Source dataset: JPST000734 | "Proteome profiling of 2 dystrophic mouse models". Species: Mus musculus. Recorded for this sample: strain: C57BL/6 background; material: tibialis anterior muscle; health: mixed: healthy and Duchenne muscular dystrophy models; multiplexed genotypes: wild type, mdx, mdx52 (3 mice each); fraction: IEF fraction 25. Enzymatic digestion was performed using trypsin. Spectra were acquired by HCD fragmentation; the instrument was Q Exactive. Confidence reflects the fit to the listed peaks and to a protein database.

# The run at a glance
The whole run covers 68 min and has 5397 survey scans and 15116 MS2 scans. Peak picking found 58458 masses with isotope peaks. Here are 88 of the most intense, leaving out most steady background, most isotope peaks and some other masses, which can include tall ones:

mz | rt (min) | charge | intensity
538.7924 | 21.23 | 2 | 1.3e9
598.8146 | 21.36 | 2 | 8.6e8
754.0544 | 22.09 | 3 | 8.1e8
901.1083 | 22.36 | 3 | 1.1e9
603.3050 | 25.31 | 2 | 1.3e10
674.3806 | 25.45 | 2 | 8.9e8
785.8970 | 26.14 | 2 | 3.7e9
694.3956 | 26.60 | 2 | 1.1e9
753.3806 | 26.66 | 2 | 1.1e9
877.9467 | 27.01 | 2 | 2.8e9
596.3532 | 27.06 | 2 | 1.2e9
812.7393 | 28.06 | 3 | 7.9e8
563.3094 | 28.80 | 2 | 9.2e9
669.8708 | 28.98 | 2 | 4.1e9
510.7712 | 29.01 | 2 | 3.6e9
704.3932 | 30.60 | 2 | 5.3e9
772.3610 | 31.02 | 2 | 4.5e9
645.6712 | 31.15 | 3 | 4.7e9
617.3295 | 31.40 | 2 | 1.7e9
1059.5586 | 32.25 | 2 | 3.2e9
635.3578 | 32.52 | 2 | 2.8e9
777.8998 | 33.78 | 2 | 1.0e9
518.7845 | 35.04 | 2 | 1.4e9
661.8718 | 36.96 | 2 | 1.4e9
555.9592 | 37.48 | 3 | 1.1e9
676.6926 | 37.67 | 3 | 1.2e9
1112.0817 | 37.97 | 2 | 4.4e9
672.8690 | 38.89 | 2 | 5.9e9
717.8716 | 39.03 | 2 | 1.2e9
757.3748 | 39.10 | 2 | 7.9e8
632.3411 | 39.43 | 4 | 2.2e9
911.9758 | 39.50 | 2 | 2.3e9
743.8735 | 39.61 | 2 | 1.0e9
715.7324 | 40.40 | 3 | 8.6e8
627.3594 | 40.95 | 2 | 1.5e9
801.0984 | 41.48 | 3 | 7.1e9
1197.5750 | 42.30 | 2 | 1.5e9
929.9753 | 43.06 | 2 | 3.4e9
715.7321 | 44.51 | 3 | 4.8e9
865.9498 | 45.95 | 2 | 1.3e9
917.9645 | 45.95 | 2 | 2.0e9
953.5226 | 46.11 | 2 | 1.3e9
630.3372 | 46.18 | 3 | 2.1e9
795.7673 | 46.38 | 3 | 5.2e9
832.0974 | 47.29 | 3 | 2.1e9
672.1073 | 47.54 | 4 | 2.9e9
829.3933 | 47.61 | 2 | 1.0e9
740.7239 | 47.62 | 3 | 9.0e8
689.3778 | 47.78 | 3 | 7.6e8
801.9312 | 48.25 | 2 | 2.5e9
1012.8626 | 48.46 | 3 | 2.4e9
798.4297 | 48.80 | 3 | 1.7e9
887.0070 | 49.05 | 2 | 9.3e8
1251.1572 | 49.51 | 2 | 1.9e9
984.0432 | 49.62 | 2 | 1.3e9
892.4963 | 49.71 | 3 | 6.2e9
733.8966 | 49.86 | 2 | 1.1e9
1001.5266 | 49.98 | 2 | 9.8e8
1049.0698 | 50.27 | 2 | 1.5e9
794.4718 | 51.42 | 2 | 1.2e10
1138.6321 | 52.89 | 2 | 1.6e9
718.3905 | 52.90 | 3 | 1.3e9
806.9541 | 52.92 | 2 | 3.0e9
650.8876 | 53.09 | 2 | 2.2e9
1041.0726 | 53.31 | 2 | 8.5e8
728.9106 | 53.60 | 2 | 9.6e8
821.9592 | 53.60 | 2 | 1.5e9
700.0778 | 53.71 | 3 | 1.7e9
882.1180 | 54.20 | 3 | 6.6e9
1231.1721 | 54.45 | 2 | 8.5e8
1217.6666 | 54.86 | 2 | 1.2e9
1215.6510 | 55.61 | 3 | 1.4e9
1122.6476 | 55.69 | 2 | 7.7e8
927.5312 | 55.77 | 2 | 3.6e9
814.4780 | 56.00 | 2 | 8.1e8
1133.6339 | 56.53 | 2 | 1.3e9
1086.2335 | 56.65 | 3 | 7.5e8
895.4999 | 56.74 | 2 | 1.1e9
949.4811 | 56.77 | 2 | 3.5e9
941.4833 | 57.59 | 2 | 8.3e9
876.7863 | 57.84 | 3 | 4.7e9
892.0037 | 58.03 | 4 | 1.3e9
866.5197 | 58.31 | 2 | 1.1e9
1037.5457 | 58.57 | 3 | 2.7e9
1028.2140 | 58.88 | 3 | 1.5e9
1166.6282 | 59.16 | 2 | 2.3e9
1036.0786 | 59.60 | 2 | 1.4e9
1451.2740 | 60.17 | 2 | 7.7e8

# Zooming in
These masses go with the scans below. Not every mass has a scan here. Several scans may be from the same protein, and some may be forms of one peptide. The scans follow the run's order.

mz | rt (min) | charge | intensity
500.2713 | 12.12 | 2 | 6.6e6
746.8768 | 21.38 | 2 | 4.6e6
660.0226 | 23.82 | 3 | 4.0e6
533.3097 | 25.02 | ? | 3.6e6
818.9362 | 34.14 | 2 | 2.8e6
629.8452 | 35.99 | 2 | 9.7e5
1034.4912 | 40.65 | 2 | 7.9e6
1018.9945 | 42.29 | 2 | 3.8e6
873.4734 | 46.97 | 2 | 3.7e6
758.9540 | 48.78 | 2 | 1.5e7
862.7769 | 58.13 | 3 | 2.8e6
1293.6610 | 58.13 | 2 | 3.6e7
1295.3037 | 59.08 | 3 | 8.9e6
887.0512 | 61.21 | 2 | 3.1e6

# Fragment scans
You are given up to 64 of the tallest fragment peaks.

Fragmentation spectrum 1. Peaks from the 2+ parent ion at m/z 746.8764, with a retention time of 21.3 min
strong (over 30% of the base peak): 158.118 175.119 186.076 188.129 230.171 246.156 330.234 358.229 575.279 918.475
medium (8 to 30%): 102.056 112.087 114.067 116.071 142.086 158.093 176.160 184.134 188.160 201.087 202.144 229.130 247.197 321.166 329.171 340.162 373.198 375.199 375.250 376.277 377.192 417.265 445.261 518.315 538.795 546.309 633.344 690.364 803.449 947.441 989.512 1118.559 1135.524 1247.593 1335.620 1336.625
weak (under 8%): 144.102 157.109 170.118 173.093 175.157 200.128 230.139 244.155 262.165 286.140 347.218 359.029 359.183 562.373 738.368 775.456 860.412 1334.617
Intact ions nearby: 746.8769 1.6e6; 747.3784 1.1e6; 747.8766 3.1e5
Best candidate: (+229.16)-QSTSGLDAEEAR (prob. 99%)
Protein: Microtubule-actin cross-linking factor 1, isoforms 1/2/3/4 (Macf1, Q9QXZ0)
Labelled peaks: 102.056 [E immonium] | 112.087 [R-17 immonium] | 157.109 [y1-18] | 158.093 [y1-17] | 173.093 [internal AE-28] | 175.119 [y1] | 201.087 [internal AE] | 229.130 [y2-17] | 230.171 [cleaved tag] | 246.156 [y2] | 286.140 [internal GLD] | 330.234 [a1] | 358.229 [b1] | 375.199 [y3] | 417.265 [a2] | 445.261 [b2] | 518.315 [a3] | 546.309 [b3] | 575.279 [y5] | 633.344 [b4] | 690.364 [b5] | 738.368 [parent-17^2+] | 775.456 [a6] | 803.449 [b6] | 860.412 [y8] | 918.475 [b7] | 947.441 [y9] | 989.512 [b8] | 1118.559 [b9] | 1135.524 [y11] | 1247.593 [b10]

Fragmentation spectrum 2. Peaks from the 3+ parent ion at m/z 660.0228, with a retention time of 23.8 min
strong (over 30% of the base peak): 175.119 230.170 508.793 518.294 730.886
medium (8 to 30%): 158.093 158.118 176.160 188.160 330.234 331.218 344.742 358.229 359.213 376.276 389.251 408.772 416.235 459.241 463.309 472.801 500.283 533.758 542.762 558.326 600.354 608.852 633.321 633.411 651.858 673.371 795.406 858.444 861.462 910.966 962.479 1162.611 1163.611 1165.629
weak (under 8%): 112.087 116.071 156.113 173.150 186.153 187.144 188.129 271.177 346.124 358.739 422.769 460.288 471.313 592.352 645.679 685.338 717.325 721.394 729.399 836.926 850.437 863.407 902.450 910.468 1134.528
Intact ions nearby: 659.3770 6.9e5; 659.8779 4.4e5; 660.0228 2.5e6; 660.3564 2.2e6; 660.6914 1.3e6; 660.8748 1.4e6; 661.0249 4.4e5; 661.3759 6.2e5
Best candidate: (+229.16)-EK(+229.16)QGDVTEDETIR (prob. 99%)
Protein: Vacuolar protein-sorting-associated protein 36 (Vps36, Q91XD6)
Labelled peaks: 112.087 [R-17 immonium] | 158.093 [y1-17] | 175.119 [y1] | 230.170 [cleaved tag] | 271.177 [y2-17] | 331.218 [a1] | 346.124 [internal TED] | 358.739 [b2^2+] | 359.213 [b1] | 389.251 [y3] | 422.769 [b3^2+] | 500.283 [y4-18] | 508.793 [b5^2+] | 518.294 [y4] | 558.326 [b6^2+] | 608.852 [b7^2+] | 633.321 [y5] | 673.371 [b8^2+] | 730.886 [b9^2+] | 795.406 [b10^2+] | 836.926 [b11-18^2+] | 863.407 [y7] | 962.479 [y8] | 1134.528 [y10]

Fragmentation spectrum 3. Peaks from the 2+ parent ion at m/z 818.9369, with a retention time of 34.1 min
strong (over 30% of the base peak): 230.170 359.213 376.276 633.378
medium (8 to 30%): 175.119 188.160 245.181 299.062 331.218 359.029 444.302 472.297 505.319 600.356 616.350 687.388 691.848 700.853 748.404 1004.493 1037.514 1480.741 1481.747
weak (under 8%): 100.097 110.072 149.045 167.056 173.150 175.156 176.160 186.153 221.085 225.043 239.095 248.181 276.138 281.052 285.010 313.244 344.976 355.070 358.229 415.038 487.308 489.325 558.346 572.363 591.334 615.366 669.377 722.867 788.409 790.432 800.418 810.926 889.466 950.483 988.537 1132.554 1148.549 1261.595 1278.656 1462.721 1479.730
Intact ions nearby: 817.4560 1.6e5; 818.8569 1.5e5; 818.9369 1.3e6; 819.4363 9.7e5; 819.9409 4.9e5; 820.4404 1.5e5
Best candidate: (+229.16)-ELQSMADQEK(+229.16) (prob. 99%)
Protein: Pyrroline-5-carboxylate reductase 2 (Pycr2, Q922Q4)
Labelled peaks: 230.170 [cleaved tag] | 331.218 [a1] | 359.213 [b1] | 376.276 [y1] | 444.302 [a2] | 472.297 [b2] | 487.308 [y2-18] | 505.319 [y2] | 572.363 [a3] | 600.356 [b3] | 615.366 [y3-18] | 616.350 [y3-17] | 633.378 [y3] | 669.377 [b4-18] | 687.388 [b4] | 748.404 [y4] | 800.418 [b5-18] | 889.466 [b6] | 950.483 [y6] | 1004.493 [b7] | 1037.514 [y7] | 1132.554 [b8] | 1148.549 [y8-17] | 1261.595 [b9] | 1278.656 [y9]

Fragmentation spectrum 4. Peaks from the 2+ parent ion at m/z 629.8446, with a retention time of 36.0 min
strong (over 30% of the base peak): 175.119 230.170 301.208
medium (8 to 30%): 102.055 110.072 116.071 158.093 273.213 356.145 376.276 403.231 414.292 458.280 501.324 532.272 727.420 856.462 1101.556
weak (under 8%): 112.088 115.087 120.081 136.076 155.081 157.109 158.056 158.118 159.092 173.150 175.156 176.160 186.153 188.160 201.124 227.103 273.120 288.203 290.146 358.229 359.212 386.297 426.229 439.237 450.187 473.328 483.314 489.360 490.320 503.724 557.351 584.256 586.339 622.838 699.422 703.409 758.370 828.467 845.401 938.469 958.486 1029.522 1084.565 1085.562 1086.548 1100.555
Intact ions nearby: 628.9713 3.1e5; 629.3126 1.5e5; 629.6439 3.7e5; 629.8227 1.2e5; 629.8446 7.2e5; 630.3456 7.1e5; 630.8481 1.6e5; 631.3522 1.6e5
Best candidate: (+229.16)-ALSPEELDR (prob. 99%)
Protein: Necdin (Ndn, P25233)
Labelled peaks: 102.055 [E immonium] | 112.088 [R-17 immonium] | 157.109 [y1-18] | 158.093 [y1-17] | 175.119 [y1] | 201.124 [internal LS] | 227.103 [internal PE] | 230.170 [cleaved tag] | 273.120 [y2-17] | 273.213 [a1] | 290.146 [y2] | 301.208 [b1] | 356.145 [internal PEE] | 386.297 [a2] | 403.231 [y3] | 414.292 [b2] | 473.328 [a3] | 483.314 [b3-18] | 501.324 [b3] | 532.272 [y4] | 584.256 [internal PEELD] | 699.422 [a5] | 727.420 [b5] | 758.370 [y6] | 828.467 [a6] | 845.401 [y7] | 856.462 [b6] | 958.486 [y8] | 1084.565 [b8] | 1085.562 [b8 iso1]

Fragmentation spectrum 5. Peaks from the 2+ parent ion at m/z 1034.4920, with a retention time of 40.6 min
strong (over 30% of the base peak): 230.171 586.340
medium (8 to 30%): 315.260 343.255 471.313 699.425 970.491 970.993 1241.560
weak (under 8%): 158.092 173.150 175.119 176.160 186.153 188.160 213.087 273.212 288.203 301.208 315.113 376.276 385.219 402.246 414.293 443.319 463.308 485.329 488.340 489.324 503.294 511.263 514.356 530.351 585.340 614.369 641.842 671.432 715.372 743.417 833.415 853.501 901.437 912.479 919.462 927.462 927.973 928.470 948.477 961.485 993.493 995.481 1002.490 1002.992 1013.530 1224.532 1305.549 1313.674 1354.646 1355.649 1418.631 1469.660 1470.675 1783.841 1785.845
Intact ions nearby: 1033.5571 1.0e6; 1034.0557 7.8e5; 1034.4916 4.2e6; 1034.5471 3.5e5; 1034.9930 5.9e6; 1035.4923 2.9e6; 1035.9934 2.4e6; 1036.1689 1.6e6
Best candidate: (+229.16)-LQDIPGC(+57.02)M(+15.99)EEM(+15.99)TNLR (prob. 99%)
Protein: Leucine-rich repeat-containing protein 39 (Lrrc39, Q8BGI7)
Labelled peaks: 158.092 [y1-17] | 175.119 [y1] | 230.171 [cleaved tag] | 288.203 [y2] | 315.113 [internal PGC(+57.02)] | 315.260 [a1] | 343.255 [b1] | 385.219 [y3-17] | 402.246 [y3] | 443.319 [a2] | 471.313 [b2] | 503.294 [y4] | 586.340 [b3] | 671.432 [a4] | 699.425 [b4] | 715.372 [y6-64] | 853.501 [b6] | 1002.490 [parent-64^2+] | 1013.530 [b7] | 1354.646 [b10-64] | 1355.649 [b10-64 iso1]

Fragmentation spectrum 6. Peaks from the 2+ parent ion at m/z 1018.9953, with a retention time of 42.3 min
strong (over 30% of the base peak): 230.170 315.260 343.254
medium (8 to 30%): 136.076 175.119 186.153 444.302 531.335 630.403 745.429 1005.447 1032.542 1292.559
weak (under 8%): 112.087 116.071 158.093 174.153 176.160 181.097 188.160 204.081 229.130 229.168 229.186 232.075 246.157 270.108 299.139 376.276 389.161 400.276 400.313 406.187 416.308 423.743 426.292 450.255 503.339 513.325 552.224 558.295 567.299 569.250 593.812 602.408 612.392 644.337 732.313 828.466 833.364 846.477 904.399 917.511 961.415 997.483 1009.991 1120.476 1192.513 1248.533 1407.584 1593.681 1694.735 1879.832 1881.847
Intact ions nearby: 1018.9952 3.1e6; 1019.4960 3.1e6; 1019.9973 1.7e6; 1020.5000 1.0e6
Best candidate: (+229.16)-ITSVDTADTATYYC(+57.02)AR (prob. 99%)
Protein: Immunoglobulin heavy variable V8-12 (Ighv8-12, A0A0G2JDE1)
Labelled peaks: 112.087 [R-17 immonium] | 136.076 [Y immonium] | 158.093 [y1-17] | 175.119 [y1] | 204.081 [internal C(+57.02)A-28] | 229.130 [y2-17] | 230.170 [cleaved tag] | 232.075 [internal C(+57.02)A] | 246.157 [y2] | 315.260 [a1] | 343.254 [b1] | 389.161 [y3-17] | 406.187 [y3] | 416.308 [a2] | 426.292 [b2-18] | 444.302 [b2] | 503.339 [a3] | 513.325 [b3-18] | 531.335 [b3] | 552.224 [y4-17] | 569.250 [y4] | 602.408 [a4] | 612.392 [b4-18] | 630.403 [b4] | 732.313 [y5] | 745.429 [b5] | 828.466 [b6-18] | 833.364 [y6] | 846.477 [b6] | 904.399 [y7] | 917.511 [b7] | 1005.447 [y8] | 1009.991 [parent-18^2+] | 1032.542 [b8] | 1120.476 [y9] | 1292.559 [y11] | 1407.584 [y12] | 1593.681 [y14] | 1694.735 [y15]

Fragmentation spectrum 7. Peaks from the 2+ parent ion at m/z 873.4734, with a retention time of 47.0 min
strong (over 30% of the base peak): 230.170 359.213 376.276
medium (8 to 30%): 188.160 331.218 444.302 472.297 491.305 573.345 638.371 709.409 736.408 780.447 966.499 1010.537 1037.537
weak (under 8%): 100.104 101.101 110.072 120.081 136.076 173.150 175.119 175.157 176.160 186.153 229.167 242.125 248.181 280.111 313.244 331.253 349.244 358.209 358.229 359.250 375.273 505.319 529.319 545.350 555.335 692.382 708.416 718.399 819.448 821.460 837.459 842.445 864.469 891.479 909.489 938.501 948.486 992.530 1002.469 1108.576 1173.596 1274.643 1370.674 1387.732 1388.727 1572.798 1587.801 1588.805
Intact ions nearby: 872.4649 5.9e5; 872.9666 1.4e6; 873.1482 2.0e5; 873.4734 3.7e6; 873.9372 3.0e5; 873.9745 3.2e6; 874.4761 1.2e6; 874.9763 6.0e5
Best candidate: (+229.16)-ELTYTEAAFDK(+229.16) (prob. 99%)
Protein: Cytosolic phospholipase A2 epsilon (Pla2g4e, Q50L42)
Labelled peaks: 120.081 [F immonium] | 136.076 [Y immonium] | 230.170 [cleaved tag] | 331.218 [a1] | 359.213 [b1] | 359.250 [y1-17] | 376.276 [y1] | 444.302 [a2] | 472.297 [b2] | 491.305 [y2] | 545.350 [a3] | 555.335 [b3-18] | 573.345 [b3] | 638.371 [y3] | 692.382 [y4-17] | 708.416 [a4] | 709.409 [y4] | 718.399 [b4-18] | 736.408 [b4] | 780.447 [y5] | 819.448 [b5-18] | 837.459 [b5] | 864.469 [parent-18^2+] | 891.479 [y6-18] | 909.489 [y6] | 938.501 [a6] | 948.486 [b6-18] | 966.499 [b6] | 992.530 [y7-18] | 1010.537 [y7] | 1037.537 [b7] | 1108.576 [b8] | 1173.596 [y8] | 1274.643 [y9] | 1370.674 [b10] | 1387.732 [y10] | 1388.727 [y10 iso1]

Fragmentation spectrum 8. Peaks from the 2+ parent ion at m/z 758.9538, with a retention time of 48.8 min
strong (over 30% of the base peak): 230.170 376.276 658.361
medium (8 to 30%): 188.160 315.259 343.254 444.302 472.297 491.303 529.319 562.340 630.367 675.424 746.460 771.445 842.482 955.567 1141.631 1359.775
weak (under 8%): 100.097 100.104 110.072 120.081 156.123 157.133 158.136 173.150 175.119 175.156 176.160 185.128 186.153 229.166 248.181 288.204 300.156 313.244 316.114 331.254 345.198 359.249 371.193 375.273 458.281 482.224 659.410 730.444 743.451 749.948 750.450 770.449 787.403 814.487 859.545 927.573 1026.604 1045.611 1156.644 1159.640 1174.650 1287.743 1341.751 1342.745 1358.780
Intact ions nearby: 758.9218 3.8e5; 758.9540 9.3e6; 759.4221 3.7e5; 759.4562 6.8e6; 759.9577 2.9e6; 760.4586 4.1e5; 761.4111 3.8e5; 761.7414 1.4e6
Best candidate: (+229.16)-LEGELALADK(+229.16) (prob. 99%)
Protein: AHNAK nucleoprotein 2 (Ahnak2, A0A7N9VR94)
Labelled peaks: 157.133 [internal LA-28] | 185.128 [internal LA] | 230.170 [cleaved tag] | 300.156 [internal GEL] | 315.259 [a1] | 316.114 [internal EGE] | 343.254 [b1] | 359.249 [y1-17] | 371.193 [internal GELA] | 376.276 [y1] | 444.302 [a2] | 472.297 [b2] | 491.303 [y2] | 529.319 [b3] | 562.340 [y3] | 630.367 [a4] | 658.361 [b4] | 675.424 [y4] | 743.451 [a5] | 746.460 [y5] | 749.948 [parent-18^2+] | 750.450 [parent-18^2+ iso1] | 771.445 [b5] | 814.487 [a6] | 842.482 [b6] | 859.545 [y6] | 927.573 [a7] | 955.567 [b7] | 1026.604 [b8] | 1045.611 [y8] | 1141.631 [b9] | 1156.644 [y9-18] | 1174.650 [y9]

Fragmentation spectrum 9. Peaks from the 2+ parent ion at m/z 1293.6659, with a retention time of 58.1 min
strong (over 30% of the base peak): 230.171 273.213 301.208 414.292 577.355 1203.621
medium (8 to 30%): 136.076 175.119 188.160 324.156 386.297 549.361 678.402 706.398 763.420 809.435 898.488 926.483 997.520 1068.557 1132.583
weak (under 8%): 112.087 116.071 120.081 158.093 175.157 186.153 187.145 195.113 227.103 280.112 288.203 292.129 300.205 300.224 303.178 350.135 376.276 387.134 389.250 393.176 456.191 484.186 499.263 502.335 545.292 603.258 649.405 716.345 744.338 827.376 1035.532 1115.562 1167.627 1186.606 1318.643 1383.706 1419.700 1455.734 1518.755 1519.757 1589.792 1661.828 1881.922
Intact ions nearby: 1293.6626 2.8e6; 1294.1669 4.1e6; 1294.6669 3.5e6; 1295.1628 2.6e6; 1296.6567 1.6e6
Best candidate: (+229.16)-ALYEGYAAVTDAPPEC(+57.02)FLTLR (prob. 99%)
Protein: Dipeptidyl peptidase 3 (Dpp3, Q99KK7)
Labelled peaks: 112.087 [R-17 immonium] | 120.081 [F immonium] | 136.076 [Y immonium] | 158.093 [y1-17] | 175.119 [y1] | 195.113 [internal PP] | 227.103 [internal PE] | 230.171 [cleaved tag] | 273.213 [a1] | 288.203 [y2] | 292.129 [internal GYA] | 301.208 [b1] | 324.156 [internal PPE] | 350.135 [internal YEG] | 386.297 [a2] | 387.134 [internal PEC(+57.02)] | 389.250 [y3] | 414.292 [b2] | 484.186 [internal PPEC(+57.02)] | 502.335 [y4] | 549.361 [a3] | 577.355 [b3] | 649.405 [y5] | 678.402 [a4] | 706.398 [b4] | 744.338 [internal PPEC(+57.02)FL] | 763.420 [b5] | 809.435 [y6] | 898.488 [a6] | 926.483 [b6] | 997.520 [b7] | 1035.532 [y8] | 1068.557 [b8] | 1115.562 [y9-17] | 1132.583 [y9] | 1167.627 [b9] | 1203.621 [y10] | 1318.643 [y11] | 1383.706 [b11] | 1419.700 [y12] | 1518.755 [y13] | 1519.757 [y13 iso1] | 1589.792 [y14]

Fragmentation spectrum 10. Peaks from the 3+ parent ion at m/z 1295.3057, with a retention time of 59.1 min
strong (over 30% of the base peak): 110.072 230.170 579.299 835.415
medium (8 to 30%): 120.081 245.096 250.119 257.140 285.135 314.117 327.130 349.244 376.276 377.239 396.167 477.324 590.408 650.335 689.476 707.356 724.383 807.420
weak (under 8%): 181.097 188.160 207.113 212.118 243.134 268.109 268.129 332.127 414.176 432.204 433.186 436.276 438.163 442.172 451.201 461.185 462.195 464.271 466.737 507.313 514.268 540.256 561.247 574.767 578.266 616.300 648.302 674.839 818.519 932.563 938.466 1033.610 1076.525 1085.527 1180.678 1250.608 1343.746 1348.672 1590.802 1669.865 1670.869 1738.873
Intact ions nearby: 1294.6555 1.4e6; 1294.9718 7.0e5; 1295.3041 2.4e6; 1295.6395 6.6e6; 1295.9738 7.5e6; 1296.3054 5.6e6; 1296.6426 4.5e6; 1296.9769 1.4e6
Best candidate: (+229.16)-FSDAGQPM(+15.99)SFVLEFHFEPNDYFTNEVLTK(+229.16) (prob. 99%)
Protein: Nucleosome assembly protein 1-like 1 (Nap1l1, P28656)
Labelled peaks: 110.072 [H immonium] | 120.081 [F immonium] | 230.170 [cleaved tag] | 243.134 [internal LE] | 245.096 [internal PM(+15.99)] | 257.140 [internal FH-28] | 285.135 [internal FH] | 314.117 [internal PM(+15.99)S-18] | 327.130 [internal PND] | 332.127 [internal PM(+15.99)S] | 349.244 [a1] | 376.276 [y1] | 377.239 [b1] | 396.167 [internal EFH-18] | 414.176 [internal EFH] | 432.204 [internal FHF] | 436.276 [a2] | 464.271 [b2] | 477.324 [y2] | 561.247 [internal EFHF] | 578.266 [internal PM(+15.99)SFV] | 579.299 [b3] | 590.408 [y3] | 650.335 [b4] | 689.476 [y4] | 707.356 [b5] | 807.420 [a6] | 818.519 [y5] | 835.415 [b6] | 932.563 [y6] | 1033.610 [y7] | 1180.678 [y8] | 1343.746 [y9] | 1348.672 [b11-64] | 1590.802 [b13-64] | 1669.865 [y12] | 1670.869 [y12 iso1]

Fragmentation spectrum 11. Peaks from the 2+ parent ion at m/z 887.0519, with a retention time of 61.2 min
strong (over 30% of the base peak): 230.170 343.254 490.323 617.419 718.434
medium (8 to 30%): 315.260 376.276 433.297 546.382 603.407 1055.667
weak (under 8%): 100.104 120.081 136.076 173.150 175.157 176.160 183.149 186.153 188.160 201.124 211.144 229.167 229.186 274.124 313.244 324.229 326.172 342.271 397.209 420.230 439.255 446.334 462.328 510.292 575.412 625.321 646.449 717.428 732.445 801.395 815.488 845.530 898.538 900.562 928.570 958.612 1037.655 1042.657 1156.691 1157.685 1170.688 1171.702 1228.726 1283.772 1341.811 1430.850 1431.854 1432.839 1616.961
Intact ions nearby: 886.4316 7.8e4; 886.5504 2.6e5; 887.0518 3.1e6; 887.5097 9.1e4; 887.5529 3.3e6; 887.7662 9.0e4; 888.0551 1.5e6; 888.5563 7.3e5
Best candidate: (+229.16)-IFLDPLLDALGK(+229.16) (prob. 99%)
Protein: tRNA (guanosine(18)-2'-O)-methyltransferase TARBP1 (Tarbp1, E9Q368)
Labelled peaks: 120.081 [F immonium] | 183.149 [internal PL-28] | 211.144 [internal PL] | 230.170 [cleaved tag] | 315.260 [a1] | 324.229 [internal PLL] | 326.172 [internal LDP] | 343.254 [b1] | 376.276 [y1] | 433.297 [y2] | 439.255 [internal LDPL] | 462.328 [a2] | 490.323 [b2] | 510.292 [internal PLLDA] | 546.382 [y3] | 575.412 [a3] | 603.407 [b3] | 617.419 [y4] | 718.434 [b4] | 732.445 [y5] | 815.488 [b5] | 845.530 [y6] | 928.570 [b6] | 958.612 [y7] | 1037.655 [y8-18] | 1055.667 [y8] | 1156.691 [b8] | 1157.685 [b8 iso1] | 1170.688 [y9] | 1283.772 [y10] | 1430.850 [y11]

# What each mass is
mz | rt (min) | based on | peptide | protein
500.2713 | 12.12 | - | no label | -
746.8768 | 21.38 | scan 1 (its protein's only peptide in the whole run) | (+229.16)-QSTSGLDAEEAR | Macf1 (rests on one peptide)
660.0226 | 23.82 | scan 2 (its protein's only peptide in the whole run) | (+229.16)-EK(+229.16)QGDVTEDETIR | Vps36 (rests on one peptide)
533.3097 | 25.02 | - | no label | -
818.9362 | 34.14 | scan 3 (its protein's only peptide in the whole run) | (+229.16)-ELQSMADQEK(+229.16) | Pycr2 (rests on one peptide)
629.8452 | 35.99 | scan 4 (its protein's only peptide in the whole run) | (+229.16)-ALSPEELDR | Ndn (rests on one peptide)
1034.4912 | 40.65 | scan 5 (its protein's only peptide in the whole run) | (+229.16)-LQDIPGC(+57.02)M(+15.99)EEM(+15.99)TNLR | Lrrc39 (rests on one peptide)
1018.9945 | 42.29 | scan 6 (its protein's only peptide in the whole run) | (+229.16)-ITSVDTADTATYYC(+57.02)AR | Ighv8-12 (rests on one peptide)
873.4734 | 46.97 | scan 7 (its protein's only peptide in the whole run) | (+229.16)-ELTYTEAAFDK(+229.16) | Pla2g4e (rests on one peptide)
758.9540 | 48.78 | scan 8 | (+229.16)-LEGELALADK(+229.16) | Ahnak2
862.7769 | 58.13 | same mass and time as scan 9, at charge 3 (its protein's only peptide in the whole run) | (+229.16)-ALYEGYAAVTDAPPEC(+57.02)FLTLR | Dpp3 (rests on one peptide)
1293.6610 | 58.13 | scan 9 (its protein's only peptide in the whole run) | (+229.16)-ALYEGYAAVTDAPPEC(+57.02)FLTLR | Dpp3 (rests on one peptide)
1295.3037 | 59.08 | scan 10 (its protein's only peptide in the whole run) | (+229.16)-FSDAGQPM(+15.99)SFVLEFHFEPNDYFTNEVLTK(+229.16) | Nap1l1 (rests on one peptide)
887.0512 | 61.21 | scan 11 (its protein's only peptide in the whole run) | (+229.16)-IFLDPLLDALGK(+229.16) | Tarbp1 (rests on one peptide)